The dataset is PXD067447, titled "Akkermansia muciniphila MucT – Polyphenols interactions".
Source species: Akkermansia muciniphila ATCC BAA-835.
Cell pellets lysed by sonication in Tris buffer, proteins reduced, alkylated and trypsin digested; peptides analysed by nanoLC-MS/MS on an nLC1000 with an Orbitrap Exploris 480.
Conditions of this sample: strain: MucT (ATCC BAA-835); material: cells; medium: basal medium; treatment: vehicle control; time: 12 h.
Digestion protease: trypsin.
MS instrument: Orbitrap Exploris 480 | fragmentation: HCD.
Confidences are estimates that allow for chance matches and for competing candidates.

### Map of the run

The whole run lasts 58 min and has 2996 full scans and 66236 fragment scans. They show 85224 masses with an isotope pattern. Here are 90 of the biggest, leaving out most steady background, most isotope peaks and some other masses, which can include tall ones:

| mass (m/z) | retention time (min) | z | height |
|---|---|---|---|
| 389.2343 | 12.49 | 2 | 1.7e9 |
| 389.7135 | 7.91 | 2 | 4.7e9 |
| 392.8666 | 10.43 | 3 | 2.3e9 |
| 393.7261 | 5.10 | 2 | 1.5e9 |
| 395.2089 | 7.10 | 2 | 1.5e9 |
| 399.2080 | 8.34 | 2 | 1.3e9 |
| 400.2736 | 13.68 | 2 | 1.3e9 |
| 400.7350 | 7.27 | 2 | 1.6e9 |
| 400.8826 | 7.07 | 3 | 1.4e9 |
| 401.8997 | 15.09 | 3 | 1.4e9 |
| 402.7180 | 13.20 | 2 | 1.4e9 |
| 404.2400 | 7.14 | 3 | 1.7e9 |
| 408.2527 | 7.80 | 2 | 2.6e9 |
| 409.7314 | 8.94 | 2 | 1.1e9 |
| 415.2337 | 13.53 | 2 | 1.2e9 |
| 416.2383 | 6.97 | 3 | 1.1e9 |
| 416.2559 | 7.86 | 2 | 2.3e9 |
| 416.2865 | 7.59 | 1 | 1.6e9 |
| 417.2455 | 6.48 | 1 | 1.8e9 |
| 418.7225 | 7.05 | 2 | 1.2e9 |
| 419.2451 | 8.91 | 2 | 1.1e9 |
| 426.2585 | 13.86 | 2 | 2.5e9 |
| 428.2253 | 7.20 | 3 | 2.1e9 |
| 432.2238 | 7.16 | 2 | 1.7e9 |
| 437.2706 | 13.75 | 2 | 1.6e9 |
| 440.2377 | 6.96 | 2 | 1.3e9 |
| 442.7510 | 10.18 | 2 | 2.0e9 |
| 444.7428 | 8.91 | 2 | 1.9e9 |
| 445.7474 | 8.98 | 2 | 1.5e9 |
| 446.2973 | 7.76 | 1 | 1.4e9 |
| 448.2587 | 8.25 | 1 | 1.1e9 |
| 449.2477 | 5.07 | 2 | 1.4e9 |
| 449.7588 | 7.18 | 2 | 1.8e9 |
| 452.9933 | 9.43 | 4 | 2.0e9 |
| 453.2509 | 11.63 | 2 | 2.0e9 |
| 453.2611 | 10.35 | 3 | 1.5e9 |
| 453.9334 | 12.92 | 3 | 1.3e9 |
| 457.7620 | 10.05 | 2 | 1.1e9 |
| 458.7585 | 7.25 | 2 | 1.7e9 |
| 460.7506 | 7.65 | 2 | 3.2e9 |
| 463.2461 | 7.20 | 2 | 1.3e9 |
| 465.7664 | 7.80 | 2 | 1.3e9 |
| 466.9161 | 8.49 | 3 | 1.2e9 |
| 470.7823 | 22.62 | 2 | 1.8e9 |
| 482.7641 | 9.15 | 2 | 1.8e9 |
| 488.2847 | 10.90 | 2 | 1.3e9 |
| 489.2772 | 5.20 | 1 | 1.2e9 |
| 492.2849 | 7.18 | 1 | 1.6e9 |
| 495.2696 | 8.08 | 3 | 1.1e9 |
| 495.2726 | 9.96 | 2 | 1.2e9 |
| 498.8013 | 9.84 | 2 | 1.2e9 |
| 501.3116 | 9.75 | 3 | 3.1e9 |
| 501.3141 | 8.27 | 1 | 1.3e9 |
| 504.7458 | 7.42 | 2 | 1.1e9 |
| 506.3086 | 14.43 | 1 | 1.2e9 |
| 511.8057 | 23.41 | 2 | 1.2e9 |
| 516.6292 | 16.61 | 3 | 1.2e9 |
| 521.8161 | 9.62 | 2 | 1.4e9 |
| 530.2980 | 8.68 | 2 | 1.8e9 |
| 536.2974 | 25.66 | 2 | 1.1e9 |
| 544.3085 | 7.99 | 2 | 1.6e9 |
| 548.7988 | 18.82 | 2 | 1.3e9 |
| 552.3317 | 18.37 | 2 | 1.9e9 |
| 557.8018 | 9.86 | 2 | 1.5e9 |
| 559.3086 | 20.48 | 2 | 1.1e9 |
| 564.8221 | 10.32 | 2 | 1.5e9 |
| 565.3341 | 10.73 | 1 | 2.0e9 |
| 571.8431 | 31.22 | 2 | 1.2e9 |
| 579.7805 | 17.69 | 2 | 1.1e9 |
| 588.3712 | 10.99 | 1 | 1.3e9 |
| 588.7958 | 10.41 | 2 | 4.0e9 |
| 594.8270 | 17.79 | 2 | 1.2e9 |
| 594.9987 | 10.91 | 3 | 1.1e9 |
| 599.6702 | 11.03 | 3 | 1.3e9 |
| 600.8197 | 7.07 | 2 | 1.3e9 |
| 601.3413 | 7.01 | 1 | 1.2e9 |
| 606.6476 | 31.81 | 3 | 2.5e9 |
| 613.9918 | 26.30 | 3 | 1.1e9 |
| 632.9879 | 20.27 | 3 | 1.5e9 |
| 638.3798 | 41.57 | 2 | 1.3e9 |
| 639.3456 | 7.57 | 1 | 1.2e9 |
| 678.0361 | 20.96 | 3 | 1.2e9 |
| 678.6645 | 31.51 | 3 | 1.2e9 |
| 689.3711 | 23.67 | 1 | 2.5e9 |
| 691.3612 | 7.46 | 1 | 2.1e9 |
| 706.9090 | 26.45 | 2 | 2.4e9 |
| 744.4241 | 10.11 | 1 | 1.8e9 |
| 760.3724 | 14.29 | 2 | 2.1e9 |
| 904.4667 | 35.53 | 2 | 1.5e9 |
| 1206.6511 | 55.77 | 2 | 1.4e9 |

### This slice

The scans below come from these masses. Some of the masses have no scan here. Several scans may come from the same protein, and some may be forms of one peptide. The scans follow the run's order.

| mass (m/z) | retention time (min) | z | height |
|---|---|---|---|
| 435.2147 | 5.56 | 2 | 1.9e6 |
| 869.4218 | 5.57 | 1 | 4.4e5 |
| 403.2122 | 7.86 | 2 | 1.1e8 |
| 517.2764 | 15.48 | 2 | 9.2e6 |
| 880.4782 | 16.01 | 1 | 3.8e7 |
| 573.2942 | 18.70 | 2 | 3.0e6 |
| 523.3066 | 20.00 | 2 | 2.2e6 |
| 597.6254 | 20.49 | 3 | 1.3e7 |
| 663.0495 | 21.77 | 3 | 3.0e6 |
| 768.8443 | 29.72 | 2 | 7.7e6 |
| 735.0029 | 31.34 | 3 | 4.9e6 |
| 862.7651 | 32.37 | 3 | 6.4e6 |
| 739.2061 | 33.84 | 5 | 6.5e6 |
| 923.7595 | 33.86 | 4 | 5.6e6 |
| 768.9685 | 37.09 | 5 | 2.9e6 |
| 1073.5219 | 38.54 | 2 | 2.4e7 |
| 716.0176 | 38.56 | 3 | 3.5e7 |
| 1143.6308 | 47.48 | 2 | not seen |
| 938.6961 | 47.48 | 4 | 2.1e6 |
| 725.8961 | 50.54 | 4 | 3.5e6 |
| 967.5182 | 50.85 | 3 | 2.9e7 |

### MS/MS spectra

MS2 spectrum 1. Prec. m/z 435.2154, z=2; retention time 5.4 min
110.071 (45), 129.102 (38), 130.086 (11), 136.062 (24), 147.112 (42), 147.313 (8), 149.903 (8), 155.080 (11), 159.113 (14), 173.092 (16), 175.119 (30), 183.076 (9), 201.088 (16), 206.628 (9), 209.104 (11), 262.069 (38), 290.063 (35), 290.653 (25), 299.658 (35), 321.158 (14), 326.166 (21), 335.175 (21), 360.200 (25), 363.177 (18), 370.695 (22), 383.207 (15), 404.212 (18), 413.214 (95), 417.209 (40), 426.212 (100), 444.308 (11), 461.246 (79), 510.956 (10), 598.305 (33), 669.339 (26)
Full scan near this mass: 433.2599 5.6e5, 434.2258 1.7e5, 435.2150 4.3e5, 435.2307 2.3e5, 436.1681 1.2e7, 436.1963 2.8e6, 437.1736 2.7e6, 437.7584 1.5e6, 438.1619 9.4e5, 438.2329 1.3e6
Annotated peaks: 110.071 H immonium, 173.092 a2, 175.119 y1, 183.076 b2-H2O, 201.088 b2, 209.104 internal AH, 290.653 y5-H2O++, 299.658 y5++, 326.166 y6-H2O++, 335.175 y6++, 360.200 y3, 370.695 y7++, 426.212 precursor-H2O++, 461.246 y4, 598.305 y5, 669.339 y6
Leading candidate: EAAHTGQR 99%
Source protein: Oxidoreductase domain protein (Amuc_1216, B2URF6)

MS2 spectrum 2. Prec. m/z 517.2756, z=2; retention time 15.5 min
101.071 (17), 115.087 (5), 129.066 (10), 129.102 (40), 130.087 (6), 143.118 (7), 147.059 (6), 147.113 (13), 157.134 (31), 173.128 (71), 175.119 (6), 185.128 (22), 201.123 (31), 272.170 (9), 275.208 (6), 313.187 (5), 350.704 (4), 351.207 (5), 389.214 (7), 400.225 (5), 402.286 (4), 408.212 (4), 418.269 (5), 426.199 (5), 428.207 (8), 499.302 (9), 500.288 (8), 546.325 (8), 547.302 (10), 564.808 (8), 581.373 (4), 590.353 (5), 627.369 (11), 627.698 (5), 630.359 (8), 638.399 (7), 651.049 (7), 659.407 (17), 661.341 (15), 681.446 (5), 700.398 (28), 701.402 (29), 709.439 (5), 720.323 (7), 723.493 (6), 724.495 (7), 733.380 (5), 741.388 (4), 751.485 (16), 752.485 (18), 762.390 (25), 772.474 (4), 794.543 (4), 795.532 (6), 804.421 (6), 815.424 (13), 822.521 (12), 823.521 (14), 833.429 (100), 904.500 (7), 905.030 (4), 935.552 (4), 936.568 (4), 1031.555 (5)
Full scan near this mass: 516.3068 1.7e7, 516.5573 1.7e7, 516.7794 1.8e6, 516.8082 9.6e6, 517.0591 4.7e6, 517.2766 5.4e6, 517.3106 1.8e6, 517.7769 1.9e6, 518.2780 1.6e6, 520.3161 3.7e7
Annotated peaks: 101.071 Q immonium, 173.128 a2, 175.119 y1, 201.123 b2, 272.170 y2, 400.225 y3, 408.212 y7-H2O++, 547.302 y4, 661.341 y5, 762.390 b7, 815.424 y7-H2O, 833.429 y7
Leading candidate: TVATNFQPR 99%
Source protein: Lipoprotein (CXT95_08750, A0AAX0WJE4)

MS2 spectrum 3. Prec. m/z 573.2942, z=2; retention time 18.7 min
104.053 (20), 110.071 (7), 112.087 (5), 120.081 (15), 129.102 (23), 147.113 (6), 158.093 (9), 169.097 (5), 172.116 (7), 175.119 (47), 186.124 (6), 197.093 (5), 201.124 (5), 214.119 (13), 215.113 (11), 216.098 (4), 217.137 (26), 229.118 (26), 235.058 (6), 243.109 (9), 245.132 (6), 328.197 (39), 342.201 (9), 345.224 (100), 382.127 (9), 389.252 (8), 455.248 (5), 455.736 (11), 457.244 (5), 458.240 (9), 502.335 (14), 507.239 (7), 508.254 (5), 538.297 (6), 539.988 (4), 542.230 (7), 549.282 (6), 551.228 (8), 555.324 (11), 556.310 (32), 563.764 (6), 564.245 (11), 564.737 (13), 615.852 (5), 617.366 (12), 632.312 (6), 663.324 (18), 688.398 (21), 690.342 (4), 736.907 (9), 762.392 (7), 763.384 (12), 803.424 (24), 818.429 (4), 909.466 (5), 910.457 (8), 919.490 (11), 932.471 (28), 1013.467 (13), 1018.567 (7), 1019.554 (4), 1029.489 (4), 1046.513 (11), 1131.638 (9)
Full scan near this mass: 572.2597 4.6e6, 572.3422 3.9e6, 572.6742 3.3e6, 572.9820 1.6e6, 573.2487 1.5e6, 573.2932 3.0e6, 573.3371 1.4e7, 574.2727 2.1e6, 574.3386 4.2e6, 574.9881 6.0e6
Annotated peaks: 112.087 R-NH3 immonium, 158.093 y1-NH3, 175.119 y1, 186.124 a2, 197.093 b2-NH3, 214.119 b2, 389.252 y3, 502.335 y4, 617.366 y5, 688.398 y6, 803.424 y7, 932.471 y8, 1029.489 y9-NH3, 1046.513 y9
Leading candidate: VNEDADITIR 99%
Source protein: Hemolysin A (Amuc_1825, B2UN32)
Probable second peptide in the scan: MCFVNKMDR [z=2] - 235.058 b2, 382.127 b3, 549.282 y4, 663.324 y5, 762.392 y6, 909.466 y7

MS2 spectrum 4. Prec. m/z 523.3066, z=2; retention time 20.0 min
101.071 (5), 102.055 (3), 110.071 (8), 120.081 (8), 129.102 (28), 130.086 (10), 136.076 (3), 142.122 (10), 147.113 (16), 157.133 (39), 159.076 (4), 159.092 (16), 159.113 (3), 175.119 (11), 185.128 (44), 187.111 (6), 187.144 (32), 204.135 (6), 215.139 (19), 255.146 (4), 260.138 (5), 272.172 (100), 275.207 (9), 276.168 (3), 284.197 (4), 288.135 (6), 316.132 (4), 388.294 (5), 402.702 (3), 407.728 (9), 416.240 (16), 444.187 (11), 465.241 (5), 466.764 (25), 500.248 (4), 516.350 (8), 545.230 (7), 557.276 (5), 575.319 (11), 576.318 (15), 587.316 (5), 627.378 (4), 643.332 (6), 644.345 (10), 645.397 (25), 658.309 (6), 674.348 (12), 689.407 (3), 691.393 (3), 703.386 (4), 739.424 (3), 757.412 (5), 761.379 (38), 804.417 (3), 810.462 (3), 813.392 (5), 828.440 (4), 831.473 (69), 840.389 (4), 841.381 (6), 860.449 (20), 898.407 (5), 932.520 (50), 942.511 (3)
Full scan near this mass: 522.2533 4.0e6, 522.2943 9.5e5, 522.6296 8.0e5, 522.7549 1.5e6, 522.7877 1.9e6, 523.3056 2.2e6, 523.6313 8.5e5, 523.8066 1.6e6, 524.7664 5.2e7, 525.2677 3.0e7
Annotated peaks: 101.071 Q immonium, 102.055 E immonium, 129.102 y1-H2O, 130.086 y1-NH3, 147.113 y1, 159.092 W immonium, 187.144 a2, 215.139 b2, 275.207 y2, 388.294 y3, 407.728 y6-NH3++, 416.240 y6++, 444.187 internal WEQ, 466.764 y7++, 516.350 y4, 557.276 internal WEQI, 627.378 y5-H2O, 645.397 y5, 831.473 y6, 932.520 y7
Leading candidate: ITWEQIKK 99%
Source protein: Oxidoreductase domain protein (Amuc_1216, B2URF6)

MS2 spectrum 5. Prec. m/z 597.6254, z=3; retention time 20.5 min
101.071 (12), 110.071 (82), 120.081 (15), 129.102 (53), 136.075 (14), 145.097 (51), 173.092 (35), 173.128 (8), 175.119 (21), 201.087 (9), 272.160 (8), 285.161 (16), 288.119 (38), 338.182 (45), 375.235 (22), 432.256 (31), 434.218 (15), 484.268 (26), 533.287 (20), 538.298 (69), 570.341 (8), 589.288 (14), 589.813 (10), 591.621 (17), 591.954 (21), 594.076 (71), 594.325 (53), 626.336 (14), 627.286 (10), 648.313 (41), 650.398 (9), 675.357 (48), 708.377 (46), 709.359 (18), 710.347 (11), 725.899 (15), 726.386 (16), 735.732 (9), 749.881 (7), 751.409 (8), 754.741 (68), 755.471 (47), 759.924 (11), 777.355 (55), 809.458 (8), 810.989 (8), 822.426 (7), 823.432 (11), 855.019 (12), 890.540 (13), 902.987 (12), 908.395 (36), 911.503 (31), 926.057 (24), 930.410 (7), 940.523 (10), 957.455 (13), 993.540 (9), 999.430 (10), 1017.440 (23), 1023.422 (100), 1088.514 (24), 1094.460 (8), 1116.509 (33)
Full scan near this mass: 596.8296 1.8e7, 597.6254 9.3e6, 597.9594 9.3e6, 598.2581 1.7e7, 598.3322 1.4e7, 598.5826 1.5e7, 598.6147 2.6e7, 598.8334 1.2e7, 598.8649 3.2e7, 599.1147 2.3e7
Annotated peaks: 110.071 H immonium, 120.081 F immonium, 136.075 Y immonium, 175.119 y1, 338.182 y5++, 375.235 y3, 538.298 y4, 589.288 y11-H2O++, 591.621 precursor-H2O+++, 591.954 precursor-NH3+++, 627.286 b11++, 675.357 y5, 749.881 y13++, 930.410 b8, 999.430 b9-H2O, 1017.440 b9, 1088.514 a10, 1116.509 b10
Leading candidate: EYFRGGGYSVHYVTR 99%
Source protein: L-fucose isomerase (fucI, B2UN39)
Probable second peptide in the scan: TADMEDVMQR [z=2] - 173.092 b2, 288.119 b3, 434.218 y3, 533.287 y4, 648.313 y5, 777.355 y6, 908.395 y7, 1023.422 y8, 1094.460 y9

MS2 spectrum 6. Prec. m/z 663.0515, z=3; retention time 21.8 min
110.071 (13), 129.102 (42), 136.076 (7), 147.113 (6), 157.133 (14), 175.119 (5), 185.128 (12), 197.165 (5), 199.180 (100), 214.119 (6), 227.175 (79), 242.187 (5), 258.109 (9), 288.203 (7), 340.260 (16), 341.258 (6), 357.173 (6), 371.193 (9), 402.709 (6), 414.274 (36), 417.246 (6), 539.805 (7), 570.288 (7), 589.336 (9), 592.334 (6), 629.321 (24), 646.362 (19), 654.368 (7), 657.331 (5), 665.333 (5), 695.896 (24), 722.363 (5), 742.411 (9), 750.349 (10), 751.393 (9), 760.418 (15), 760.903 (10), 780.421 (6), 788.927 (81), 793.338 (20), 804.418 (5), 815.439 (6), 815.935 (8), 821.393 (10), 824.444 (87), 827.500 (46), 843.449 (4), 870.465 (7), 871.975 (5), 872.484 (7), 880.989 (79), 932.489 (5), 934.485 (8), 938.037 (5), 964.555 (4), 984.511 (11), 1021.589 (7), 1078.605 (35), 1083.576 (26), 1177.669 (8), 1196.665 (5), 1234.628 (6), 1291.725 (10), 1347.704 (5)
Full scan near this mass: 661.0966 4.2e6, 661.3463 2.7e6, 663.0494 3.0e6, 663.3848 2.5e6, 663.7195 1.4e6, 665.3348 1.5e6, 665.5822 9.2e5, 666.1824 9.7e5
Annotated peaks: 110.071 H immonium, 129.102 y1-H2O, 147.113 y1, 157.133 internal IA-CO, 185.128 internal IA, 199.180 a2, 214.119 internal VN, 227.175 b2, 258.109 internal AGE, 340.260 b3, 371.193 internal IAGE, 414.274 y4, 539.805 y11++, 589.336 y12++, 646.362 y13++, 695.896 y14++, 760.418 y15++, 780.421 y16-NH3++, 788.927 y16++, 815.439 y17-H2O++, 815.935 y17-NH3++, 824.444 y17++, 827.500 y8, 871.975 y18-H2O++, 872.484 y18-NH3++, 880.989 y18++, 964.555 y9, 1021.589 y10, 1078.605 y11, 1177.669 y12, 1291.725 y13
Leading candidate: LIIAGEVNVGGHPSTKPGLK 99%
Source protein: Hemolysin A (Amuc_1825, B2UN32)
Probable second peptide in the scan: KIVNQLPDELR [z=2] - 175.119 y1, 242.187 b2, 288.203 y2, 341.258 b3, 417.246 y3, 742.411 y6, 870.465 y7, 984.511 y8, 1083.576 y9, 1196.665 y10

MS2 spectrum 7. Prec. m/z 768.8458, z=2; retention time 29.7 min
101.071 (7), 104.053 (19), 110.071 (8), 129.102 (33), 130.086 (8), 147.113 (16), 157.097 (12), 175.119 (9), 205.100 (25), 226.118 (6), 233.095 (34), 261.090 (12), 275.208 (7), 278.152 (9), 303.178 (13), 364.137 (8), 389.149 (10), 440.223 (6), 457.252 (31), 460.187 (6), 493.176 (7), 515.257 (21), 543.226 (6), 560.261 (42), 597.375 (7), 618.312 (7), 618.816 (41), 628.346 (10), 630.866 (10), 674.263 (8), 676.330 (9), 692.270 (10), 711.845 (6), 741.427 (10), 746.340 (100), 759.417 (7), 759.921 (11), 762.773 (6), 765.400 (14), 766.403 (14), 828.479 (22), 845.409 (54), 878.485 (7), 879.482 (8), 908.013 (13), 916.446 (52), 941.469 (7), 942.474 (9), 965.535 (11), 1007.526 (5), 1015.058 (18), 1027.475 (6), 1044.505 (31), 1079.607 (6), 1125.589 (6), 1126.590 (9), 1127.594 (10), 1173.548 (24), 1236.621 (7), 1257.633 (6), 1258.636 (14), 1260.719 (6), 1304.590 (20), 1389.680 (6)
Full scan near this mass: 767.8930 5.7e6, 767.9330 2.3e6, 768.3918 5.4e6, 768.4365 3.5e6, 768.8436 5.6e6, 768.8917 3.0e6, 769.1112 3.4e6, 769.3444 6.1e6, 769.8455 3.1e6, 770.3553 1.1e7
Annotated peaks: 101.071 Q immonium, 104.053 M immonium, 175.119 y1, 205.100 a2, 233.095 b2, 261.090 internal ME, 364.137 b3, 389.149 internal MEQ, 440.223 y4-NH3, 457.252 y4, 460.187 internal MEQA, 493.176 b4, 560.261 y5, 674.263 b6-H2O, 692.270 b6, 746.340 y6, 845.409 y7, 916.446 y8, 1027.475 y9-NH3, 1044.505 y9, 1173.548 y10, 1304.590 y11
Leading candidate: TMMEQAVWCPANR 99%
Source protein: L-fucose isomerase (fucI, B2UN39)

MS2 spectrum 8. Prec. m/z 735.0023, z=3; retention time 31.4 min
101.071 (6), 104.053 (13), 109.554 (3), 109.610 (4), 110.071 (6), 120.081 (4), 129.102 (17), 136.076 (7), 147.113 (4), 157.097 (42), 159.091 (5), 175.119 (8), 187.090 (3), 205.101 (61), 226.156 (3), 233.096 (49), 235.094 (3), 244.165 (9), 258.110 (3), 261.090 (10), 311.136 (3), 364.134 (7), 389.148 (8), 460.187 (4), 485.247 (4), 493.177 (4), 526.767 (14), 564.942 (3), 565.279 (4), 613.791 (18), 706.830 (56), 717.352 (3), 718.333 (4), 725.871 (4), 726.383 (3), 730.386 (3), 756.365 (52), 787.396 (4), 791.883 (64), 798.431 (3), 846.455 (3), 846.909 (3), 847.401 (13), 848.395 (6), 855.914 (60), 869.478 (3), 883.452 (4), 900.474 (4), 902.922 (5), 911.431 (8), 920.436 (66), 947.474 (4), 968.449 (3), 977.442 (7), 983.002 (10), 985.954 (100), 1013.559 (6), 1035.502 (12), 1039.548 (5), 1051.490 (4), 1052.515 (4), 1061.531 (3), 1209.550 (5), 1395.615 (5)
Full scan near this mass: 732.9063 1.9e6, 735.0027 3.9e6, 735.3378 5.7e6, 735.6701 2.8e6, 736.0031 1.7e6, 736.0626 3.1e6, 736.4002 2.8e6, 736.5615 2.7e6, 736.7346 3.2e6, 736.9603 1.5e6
Compared with scan 7, this peptide measures about 666.31 Da heavier. Recurring here: that scan's b2, b3, b4 and y1.
Annotated peaks: 101.071 Q immonium, 104.053 M immonium, 120.081 F immonium, 136.076 Y immonium, 159.091 W immonium, 175.119 y1, 205.101 a2, 233.096 b2, 258.110 internal EQ, 261.090 internal ME, 364.134 b3, 389.148 internal MEQ, 460.187 internal MEQA, 485.247 y3, 493.177 b4, 526.767 y8++, 613.791 y9++, 706.830 y10++, 756.365 y11++, 791.883 y12++, 846.909 y13-H2O++, 847.401 y13-NH3++, 855.914 y13++, 911.431 y14-H2O++, 920.436 y14++, 977.442 y15-NH3++, 985.954 y15++, 1035.502 y8-NH3, 1209.550 y9-NH3, 1395.615 y10-NH3
Leading candidate: TMMEQAVWC[Propionamide]PANREYFR 90%
Source protein: L-fucose isomerase (fucI, B2UN39)

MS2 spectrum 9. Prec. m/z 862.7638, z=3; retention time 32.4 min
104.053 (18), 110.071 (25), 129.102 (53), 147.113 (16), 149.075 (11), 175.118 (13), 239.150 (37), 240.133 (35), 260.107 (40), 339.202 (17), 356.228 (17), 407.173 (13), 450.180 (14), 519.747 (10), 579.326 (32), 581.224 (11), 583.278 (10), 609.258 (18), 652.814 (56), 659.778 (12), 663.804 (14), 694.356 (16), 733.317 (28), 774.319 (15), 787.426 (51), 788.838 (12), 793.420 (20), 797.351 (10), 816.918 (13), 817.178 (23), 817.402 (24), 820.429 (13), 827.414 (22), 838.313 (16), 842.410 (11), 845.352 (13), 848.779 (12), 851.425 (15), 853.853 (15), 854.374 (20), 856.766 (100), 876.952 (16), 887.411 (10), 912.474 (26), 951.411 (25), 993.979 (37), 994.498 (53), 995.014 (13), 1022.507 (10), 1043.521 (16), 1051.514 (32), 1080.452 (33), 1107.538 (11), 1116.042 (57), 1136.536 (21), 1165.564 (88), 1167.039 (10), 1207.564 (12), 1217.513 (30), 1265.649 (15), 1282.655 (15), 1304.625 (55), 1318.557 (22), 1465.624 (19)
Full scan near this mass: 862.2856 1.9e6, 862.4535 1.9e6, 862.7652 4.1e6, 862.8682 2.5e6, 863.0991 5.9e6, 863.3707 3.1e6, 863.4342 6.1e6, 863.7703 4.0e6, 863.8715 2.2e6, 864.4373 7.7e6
Annotated peaks: no assignments
Leading candidate: no reliable match

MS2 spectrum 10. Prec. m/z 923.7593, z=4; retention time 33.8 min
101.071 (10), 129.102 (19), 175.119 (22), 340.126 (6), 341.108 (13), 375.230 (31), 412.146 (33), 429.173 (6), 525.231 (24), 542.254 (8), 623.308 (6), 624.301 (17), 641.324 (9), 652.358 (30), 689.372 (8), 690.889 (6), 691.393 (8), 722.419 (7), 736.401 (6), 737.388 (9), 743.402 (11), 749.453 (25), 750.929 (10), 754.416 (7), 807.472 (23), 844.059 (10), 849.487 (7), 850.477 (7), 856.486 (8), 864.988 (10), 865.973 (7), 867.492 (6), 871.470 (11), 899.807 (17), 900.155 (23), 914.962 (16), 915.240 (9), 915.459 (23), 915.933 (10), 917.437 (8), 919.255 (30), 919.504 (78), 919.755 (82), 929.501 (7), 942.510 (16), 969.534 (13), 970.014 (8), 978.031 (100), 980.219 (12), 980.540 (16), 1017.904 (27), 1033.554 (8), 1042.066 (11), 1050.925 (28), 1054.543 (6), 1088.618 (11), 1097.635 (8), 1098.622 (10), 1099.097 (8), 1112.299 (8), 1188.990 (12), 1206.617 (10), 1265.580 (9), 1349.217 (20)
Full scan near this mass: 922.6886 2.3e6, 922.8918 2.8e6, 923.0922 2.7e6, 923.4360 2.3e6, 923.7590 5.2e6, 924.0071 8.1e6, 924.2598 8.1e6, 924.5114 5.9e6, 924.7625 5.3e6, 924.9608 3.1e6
Annotated peaks: 101.071 a1, 175.119 y1, 340.126 b4-H2O, 341.108 b4-NH3, 375.230 y6++, 412.146 b5-NH3, 429.173 b5, 525.231 b6-NH3, 542.254 b6, 623.308 b7-H2O, 624.301 b7-NH3, 641.324 b7, 652.358 y18+++, 722.419 y13++, 736.401 b8-H2O, 737.388 b8-NH3, 749.453 y6, 750.929 y14++, 754.416 b8, 807.472 y15++, 849.487 b9-H2O, 850.477 b9-NH3, 864.988 y16++, 867.492 b9, 899.807 y24+++, 919.255 precursor-H2O++++, 919.504 precursor-NH3++++, 919.755 precursor-NH3++++ 13C, 929.501 y17++, 942.510 y25+++, 978.031 y18++, 1017.904 y27+++, 1033.554 y19-NH3++, 1042.066 y19++, 1050.925 y28+++, 1088.618 y29+++, 1112.299 y30+++, 1349.217 y24++
Leading candidate: QGGDALVLIKPQFELQPEDIGPGGIVRDPALHRR 99%
Source protein: Hemolysin A (Amuc_1825, B2UN32)

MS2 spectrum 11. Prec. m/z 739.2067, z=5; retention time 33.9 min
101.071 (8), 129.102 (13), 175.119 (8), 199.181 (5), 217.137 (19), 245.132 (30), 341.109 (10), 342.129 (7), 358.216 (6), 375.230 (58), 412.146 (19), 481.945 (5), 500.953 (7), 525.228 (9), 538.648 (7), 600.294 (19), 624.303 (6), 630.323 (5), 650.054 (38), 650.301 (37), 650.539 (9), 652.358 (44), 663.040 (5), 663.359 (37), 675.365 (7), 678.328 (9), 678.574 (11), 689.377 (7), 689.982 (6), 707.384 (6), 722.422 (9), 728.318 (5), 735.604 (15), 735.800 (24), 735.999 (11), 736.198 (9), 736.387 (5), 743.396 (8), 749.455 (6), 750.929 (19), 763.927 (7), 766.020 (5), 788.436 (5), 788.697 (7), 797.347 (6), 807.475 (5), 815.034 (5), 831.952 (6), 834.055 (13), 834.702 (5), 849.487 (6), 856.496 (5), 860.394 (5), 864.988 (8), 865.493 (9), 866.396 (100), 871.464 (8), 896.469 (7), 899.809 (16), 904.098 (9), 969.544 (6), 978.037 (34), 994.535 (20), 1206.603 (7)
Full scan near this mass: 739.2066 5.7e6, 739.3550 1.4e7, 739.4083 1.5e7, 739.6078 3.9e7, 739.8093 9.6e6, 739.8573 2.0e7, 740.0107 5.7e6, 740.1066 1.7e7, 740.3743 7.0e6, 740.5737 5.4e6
The same neutral mass as scan 10, in a different charge state and at about the same time. Recurring here: scan 10's y6++, y13++, y14++, y15++, y16++, y18++, y18+++ and y24+++.
Annotated peaks: 101.071 a1, 175.119 y1, 341.109 b4-NH3, 342.129 internal PED, 375.230 y6++, 412.146 b5-NH3, 481.945 y13+++, 500.953 y14+++, 525.228 b6-NH3, 538.648 y15+++, 624.303 b7-NH3, 652.358 y18+++, 722.422 y13++, 735.604 precursor-H2O^5, 735.800 precursor-NH3^5, 735.999 precursor-NH3^5 13C, 736.198 precursor-NH3^5 13C2, 736.387 b8-H2O, 749.455 y6, 750.929 y14++, 807.475 y15++, 849.487 b9-H2O, 864.988 y16++, 865.493 y16++ 13C, 899.809 y24+++, 978.037 y18++
Leading candidate: QGGDALVLIKPQFELQPEDIGPGGIVRDPALHRR 60%; none of these 40%
Source protein: Hemolysin A (Amuc_1825, B2UN32), if the peptide is right

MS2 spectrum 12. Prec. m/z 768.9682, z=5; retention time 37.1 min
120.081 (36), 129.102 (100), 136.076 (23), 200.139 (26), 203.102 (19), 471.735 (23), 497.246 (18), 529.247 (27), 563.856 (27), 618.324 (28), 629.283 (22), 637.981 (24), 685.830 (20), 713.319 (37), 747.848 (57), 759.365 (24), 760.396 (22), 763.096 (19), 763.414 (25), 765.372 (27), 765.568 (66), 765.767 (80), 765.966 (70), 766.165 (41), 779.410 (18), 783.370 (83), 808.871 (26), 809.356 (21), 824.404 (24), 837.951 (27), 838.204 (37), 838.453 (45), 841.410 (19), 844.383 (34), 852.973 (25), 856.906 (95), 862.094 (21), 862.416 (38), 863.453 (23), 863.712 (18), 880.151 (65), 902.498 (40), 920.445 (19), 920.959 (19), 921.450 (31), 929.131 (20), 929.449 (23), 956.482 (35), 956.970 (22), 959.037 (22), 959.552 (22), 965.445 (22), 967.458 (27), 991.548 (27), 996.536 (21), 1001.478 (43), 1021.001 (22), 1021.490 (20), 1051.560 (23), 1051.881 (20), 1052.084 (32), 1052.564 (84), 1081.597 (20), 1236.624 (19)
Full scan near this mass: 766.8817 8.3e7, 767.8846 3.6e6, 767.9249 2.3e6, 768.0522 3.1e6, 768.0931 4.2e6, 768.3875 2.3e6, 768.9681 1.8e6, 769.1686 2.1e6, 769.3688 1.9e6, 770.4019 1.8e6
Annotated peaks: 120.081 F immonium, 471.735 b8++, 497.246 b4, 529.247 b9++, 629.283 b11++, 637.981 y18+++, 685.830 b12++, 713.319 b6, 747.848 y14++, 759.365 b20+++, 765.372 precursor-H2O^5, 765.568 precursor-NH3^5, 765.767 precursor-NH3^5 13C, 765.966 precursor-NH3^5 13C2, 766.165 precursor-NH3^5 13C3, 783.370 y15++, 808.871 b14++, 824.404 y23+++, 841.410 b7, 844.383 b15++, 856.906 y16++, 862.094 y24+++, 920.445 y8, 920.959 y17++, 956.482 y18++, 965.445 b17++, 1021.001 y19++
Leading candidate: QRPDSEKTDAELMDALEAKFAGGFGQQTDKEGNTR 90%
Source protein: Lipoprotein (CXT95_08750, A0AAX0WJE4)

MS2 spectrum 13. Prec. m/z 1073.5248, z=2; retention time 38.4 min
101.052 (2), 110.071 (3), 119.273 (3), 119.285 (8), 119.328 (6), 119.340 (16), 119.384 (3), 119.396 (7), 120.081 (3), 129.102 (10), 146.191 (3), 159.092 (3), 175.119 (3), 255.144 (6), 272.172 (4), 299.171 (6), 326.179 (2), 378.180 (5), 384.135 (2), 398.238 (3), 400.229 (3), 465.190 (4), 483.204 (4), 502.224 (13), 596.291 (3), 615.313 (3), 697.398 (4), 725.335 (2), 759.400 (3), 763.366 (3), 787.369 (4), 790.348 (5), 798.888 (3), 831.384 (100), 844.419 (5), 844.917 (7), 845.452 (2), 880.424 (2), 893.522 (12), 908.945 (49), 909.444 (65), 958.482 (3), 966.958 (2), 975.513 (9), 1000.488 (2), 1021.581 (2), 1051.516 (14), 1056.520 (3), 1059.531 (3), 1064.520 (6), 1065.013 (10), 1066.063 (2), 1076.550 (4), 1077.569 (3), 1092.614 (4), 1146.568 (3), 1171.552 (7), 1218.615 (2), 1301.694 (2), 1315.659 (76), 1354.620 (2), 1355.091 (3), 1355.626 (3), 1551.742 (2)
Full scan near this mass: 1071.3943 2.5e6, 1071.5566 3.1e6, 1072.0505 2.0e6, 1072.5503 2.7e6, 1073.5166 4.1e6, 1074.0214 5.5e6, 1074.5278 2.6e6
Annotated peaks: 120.081 F immonium, 159.092 W immonium, 175.119 y1, 255.144 y2-NH3, 272.172 y2, 326.179 y3-NH3, 502.224 internal DERT, 615.313 b5, 759.400 y6-H2O, 831.384 b7, 844.419 y14++, 844.917 y14++ 13C, 908.945 y15++, 909.444 y15++ 13C, 958.482 y8-NH3, 975.513 y8, 1064.520 precursor-H2O++, 1065.013 precursor-NH3++, 1171.552 b10, 1218.615 y10, 1315.659 y11
Leading candidate: TLDERTDPGWPTTWFAPR 90%
Source protein: L-fucose isomerase (fucI, B2UN39)

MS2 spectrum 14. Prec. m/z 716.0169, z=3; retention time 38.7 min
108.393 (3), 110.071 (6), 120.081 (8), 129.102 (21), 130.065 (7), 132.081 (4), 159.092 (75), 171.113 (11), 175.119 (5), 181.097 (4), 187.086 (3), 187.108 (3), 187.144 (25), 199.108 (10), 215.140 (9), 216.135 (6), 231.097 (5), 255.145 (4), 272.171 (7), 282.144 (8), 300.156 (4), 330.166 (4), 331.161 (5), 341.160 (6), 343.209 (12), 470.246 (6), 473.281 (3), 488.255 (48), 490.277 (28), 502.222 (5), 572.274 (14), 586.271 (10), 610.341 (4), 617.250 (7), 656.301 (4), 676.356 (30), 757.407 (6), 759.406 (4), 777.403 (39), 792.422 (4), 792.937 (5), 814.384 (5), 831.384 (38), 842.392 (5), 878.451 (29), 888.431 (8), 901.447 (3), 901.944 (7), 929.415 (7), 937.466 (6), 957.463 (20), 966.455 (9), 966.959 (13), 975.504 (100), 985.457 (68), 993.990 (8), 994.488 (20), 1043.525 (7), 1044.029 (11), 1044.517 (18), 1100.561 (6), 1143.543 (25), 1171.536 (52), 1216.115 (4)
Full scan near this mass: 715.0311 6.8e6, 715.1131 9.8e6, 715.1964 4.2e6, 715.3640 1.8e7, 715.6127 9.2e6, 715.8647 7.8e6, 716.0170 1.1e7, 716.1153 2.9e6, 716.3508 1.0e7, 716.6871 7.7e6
The same neutral mass as scan 13, in a different charge state and at about the same time. Shared peaks include that scan's b7, b10, y1, y2 and y8.
Annotated peaks: 120.081 F immonium, 159.092 W immonium, 171.113 internal PT-CO, 175.119 y1, 181.097 internal PT-H2O, 187.144 a2, 199.108 internal PT, 215.140 b2, 255.145 y2-NH3, 272.171 y2, 282.144 internal PTT-H2O, 300.156 internal PTT, 330.166 b3, 341.160 internal PGW, 343.209 y3, 488.255 y8++, 490.277 y4, 502.222 internal DERT, 586.271 b10++, 676.356 y5, 777.403 y6, 831.384 b7, 878.451 y7, 957.463 a9, 966.455 y16++, 966.959 y16++ 13C, 975.504 y8, 985.457 b9, 1143.543 a10, 1171.536 b10
Leading candidate: TLDERTDPGWPTTWFAPR 99%
Source protein: L-fucose isomerase (fucI, B2UN39)
Probable second peptide in the scan: SKDVTEIVNACDAGREGELIFHNLAR [z=4] - 216.135 b2, 331.161 b3, 473.281 y4, 610.341 y5, 757.407 y6

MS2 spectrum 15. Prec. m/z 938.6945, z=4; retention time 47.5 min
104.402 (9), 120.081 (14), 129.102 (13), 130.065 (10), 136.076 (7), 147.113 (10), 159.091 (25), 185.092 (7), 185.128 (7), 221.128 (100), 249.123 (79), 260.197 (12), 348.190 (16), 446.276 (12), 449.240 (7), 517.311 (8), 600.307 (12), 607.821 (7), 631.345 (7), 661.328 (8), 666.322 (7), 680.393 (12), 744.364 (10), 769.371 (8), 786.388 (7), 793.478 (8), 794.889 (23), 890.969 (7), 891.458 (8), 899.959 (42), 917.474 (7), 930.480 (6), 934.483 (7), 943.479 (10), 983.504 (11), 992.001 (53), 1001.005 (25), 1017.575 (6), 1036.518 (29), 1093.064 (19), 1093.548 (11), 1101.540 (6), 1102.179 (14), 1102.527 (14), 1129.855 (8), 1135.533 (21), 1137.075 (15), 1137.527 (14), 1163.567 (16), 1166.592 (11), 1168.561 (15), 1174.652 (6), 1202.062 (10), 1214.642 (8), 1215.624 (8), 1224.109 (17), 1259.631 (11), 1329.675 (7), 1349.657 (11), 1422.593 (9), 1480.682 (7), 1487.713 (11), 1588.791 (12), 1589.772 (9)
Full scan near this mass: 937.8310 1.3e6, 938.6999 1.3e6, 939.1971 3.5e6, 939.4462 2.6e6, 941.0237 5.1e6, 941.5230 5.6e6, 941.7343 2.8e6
Annotated peaks: 120.081 F immonium, 129.102 y1-H2O, 147.113 y1, 159.091 W immonium, 185.092 internal PS, 185.128 internal LA, 221.128 a2, 249.123 b2, 260.197 y2, 348.190 b3, 446.276 y3, 449.240 b4, 517.311 y4, 600.307 y16+++, 607.821 y10++, 666.322 b11-H2O++, 744.364 y13++, 769.371 b13++, 786.388 y14-NH3++, 794.889 y14++, 890.969 y16-H2O++, 891.458 y16-NH3++, 899.959 y16++, 934.483 y17-H2O++, 943.479 y17++, 983.504 y18-NH3++, 992.001 y18++, 1135.533 y30+++, 1163.567 b10, 1168.561 y31+++, 1202.062 y22++, 1214.642 y10, 1329.675 y11, 1349.657 b11, 1480.682 b12, 1487.713 y13, 1588.791 y14
Leading candidate: TFVTDELNRSWMGCEPSPITGTDGNHEFLAWLK 99%
Source protein: Hemolysin A (Amuc_1825, B2UN32)

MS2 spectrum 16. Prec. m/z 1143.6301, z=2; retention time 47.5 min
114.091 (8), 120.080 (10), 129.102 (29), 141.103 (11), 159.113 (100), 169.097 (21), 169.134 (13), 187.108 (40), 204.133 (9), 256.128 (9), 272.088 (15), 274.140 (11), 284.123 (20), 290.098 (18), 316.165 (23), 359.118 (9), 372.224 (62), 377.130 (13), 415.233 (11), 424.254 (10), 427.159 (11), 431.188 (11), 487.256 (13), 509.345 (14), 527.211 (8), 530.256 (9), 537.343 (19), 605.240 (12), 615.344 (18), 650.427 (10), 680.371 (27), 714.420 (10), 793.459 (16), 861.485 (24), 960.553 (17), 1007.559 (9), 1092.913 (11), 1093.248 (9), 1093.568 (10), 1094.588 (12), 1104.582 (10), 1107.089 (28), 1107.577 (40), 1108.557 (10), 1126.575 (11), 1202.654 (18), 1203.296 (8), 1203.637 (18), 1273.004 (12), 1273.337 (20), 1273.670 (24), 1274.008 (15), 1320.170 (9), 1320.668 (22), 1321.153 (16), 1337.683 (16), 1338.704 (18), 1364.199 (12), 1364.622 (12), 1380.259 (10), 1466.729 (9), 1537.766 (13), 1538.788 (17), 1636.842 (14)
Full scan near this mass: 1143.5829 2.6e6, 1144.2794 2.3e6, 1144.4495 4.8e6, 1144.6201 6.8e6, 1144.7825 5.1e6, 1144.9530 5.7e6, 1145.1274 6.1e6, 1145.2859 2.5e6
Annotated peaks: 129.102 y1-H2O, 424.254 b5, 509.345 a6, 537.343 b6, 650.427 b7, 680.371 y6, 793.459 y7, 1007.559 y9, 1094.588 y10, 1320.668 y12-NH3, 1337.683 y12, 1466.729 y13, 1537.766 y14, 1636.842 y15
Leading candidate: GLGPVLIVAEGWSVDLPAEVHK 90%
Source protein: L-fucose isomerase (fucI, B2UN39)

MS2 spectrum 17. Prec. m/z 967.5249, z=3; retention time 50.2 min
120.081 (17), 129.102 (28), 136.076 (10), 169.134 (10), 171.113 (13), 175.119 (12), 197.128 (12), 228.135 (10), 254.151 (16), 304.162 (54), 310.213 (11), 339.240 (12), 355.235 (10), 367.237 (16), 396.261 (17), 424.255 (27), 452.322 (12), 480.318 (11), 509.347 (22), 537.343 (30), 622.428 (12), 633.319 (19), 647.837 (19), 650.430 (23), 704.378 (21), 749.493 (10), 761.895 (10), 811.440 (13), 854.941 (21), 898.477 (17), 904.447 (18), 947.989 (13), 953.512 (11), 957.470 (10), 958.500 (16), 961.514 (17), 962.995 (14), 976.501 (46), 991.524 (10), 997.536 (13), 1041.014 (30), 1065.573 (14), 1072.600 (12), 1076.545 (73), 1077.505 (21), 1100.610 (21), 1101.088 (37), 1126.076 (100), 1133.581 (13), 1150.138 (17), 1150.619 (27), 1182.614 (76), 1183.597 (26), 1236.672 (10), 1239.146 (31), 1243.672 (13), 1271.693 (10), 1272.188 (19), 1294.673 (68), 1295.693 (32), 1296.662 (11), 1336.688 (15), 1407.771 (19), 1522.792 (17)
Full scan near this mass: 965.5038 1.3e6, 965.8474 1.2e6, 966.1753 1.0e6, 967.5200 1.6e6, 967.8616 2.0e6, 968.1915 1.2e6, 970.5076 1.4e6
Compared with scan 16, the neutral mass is about 614.31 Da heavier. The peaks in common include that scan's b5, b6 and b7. Shifted by that mass: that scan's y6 to 1294.673 (y11 here), y7 to 1407.771 (y12 here).
Annotated peaks: 169.134 internal PV-CO, 171.113 b2, 175.119 y1, 197.128 internal PV, 228.135 b3, 254.151 internal GPV, 304.162 y2, 310.213 internal PVL, 367.237 internal LGPV, 396.261 a5, 424.255 b5, 509.347 a6, 537.343 b6, 622.428 a7, 633.319 y5, 647.837 y11++, 650.430 b7, 704.378 y12++, 749.493 b8, 761.895 y13++, 811.440 y14++, 854.941 y15++, 898.477 y7, 947.989 y16++, 961.514 precursor-H2O+++, 976.501 y17++, 997.536 y8, 1041.014 y18++, 1076.545 y19++, 1126.076 y20++, 1182.614 y21++, 1239.146 y22++, 1294.673 y11, 1407.771 y12, 1522.792 y13
Leading candidate: GLGPVLIVAEGWSVDLPAEVHKTLDER 99%
Source protein: L-fucose isomerase (fucI, B2UN39)

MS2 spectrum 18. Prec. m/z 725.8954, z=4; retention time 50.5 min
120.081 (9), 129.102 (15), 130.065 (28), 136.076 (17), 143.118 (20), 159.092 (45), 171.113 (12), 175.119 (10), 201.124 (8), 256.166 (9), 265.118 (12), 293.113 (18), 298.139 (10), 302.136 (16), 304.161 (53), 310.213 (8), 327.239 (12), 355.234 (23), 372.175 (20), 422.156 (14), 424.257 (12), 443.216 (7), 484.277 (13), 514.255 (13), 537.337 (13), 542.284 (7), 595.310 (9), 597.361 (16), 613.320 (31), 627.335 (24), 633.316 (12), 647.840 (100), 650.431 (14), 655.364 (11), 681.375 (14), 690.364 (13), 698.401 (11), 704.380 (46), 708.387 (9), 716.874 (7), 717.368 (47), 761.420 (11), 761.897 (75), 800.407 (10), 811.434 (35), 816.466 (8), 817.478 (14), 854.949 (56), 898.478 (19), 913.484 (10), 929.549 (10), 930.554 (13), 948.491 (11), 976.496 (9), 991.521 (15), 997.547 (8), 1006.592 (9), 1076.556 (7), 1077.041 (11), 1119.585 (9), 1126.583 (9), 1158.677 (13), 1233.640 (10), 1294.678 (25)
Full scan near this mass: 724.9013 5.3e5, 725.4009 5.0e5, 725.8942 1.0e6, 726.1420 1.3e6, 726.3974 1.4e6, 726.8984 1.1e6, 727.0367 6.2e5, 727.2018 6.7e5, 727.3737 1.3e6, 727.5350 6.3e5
Same neutral mass as scan 17, in a different charge state and at about the same time. The peaks in common include that scan's y11, y11++, y12++, y13++, y14++, y15++, y17++ and y19++.
Annotated peaks: 143.118 a2, 159.092 W immonium, 171.113 b2, 175.119 y1, 298.139 internal PAE, 302.136 internal SVD, 304.161 y2, 310.213 internal PVL, 424.257 b5, 514.255 y4-H2O, 537.337 b6, 633.316 y5, 647.840 y11++, 650.431 b7, 704.380 y12++, 761.420 y6, 761.897 y13++, 811.434 y14++, 854.949 y15++, 898.478 y7, 976.496 y17++, 997.547 y8, 1006.592 b11, 1076.556 y19++, 1126.583 y9, 1294.678 y11
Leading candidate: GLGPVLIVAEGWSVDLPAEVHKTLDER 99%
Source protein: L-fucose isomerase (fucI, B2UN39)

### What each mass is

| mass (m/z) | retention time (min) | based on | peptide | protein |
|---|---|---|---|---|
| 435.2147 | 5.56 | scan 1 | EAAHTGQR | Oxidoreductase domain protein (B2URF6) |
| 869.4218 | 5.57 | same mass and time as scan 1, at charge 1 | EAAHTGQR | Oxidoreductase domain protein (B2URF6) |
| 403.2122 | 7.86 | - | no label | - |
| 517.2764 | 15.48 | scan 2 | TVATNFQPR | Lipoprotein (A0AAX0WJE4) |
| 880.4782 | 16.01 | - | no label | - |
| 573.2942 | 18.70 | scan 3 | VNEDADITIR | Hemolysin A (B2UN32) |
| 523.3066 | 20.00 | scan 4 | ITWEQIKK | Oxidoreductase domain protein (B2URF6) |
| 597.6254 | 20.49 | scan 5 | EYFRGGGYSVHYVTR | fucI |
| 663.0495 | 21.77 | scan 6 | LIIAGEVNVGGHPSTKPGLK | Hemolysin A (B2UN32) |
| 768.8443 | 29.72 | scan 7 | TMMEQAVWCPANR | fucI |
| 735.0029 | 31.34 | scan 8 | TMMEQAVWC[Propionamide]PANREYFR | fucI |
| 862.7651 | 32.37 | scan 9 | no label | - |
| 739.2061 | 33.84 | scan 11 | QGGDALVLIKPQFELQPEDIGPGGIVRDPALHRR (uncertain) | Hemolysin A (B2UN32), if the peptide is right |
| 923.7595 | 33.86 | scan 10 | QGGDALVLIKPQFELQPEDIGPGGIVRDPALHRR | Hemolysin A (B2UN32) |
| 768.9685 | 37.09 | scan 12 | QRPDSEKTDAELMDALEAKFAGGFGQQTDKEGNTR | Lipoprotein (A0AAX0WJE4) |
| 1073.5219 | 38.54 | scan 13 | TLDERTDPGWPTTWFAPR | fucI |
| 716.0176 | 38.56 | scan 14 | TLDERTDPGWPTTWFAPR | fucI |
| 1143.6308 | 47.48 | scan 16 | GLGPVLIVAEGWSVDLPAEVHK | fucI |
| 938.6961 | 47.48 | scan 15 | TFVTDELNRSWMGCEPSPITGTDGNHEFLAWLK | Hemolysin A (B2UN32) |
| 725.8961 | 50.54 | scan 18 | GLGPVLIVAEGWSVDLPAEVHKTLDER | fucI |
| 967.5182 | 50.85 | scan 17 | GLGPVLIVAEGWSVDLPAEVHKTLDER | fucI |

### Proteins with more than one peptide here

- Scans 1 and 4: 2 peptides of Oxidoreductase domain protein (Amuc_1216, B2URF6). These scans cover residues 382-397 of its 425 residues.
- Scans 2 and 12: 2 peptides of Lipoprotein (CXT95_08750, A0AAX0WJE4). These scans cover residues 23-66 of its 210 residues.
- Scans 3, 6, 10 and 15: 4 peptides of Hemolysin A (Amuc_1825, B2UN32). These scans cover residues 25-54, 170-203 and 210-242 of its 242 residues. Scan 11 may belong here too.
- Scans 5, 7, 8, 13, 14, 16, 17 and 18: 6 peptides of L-fucose isomerase (fucI, B2UN39). These scans cover residues 425-452 and 467-506 of its 592 residues.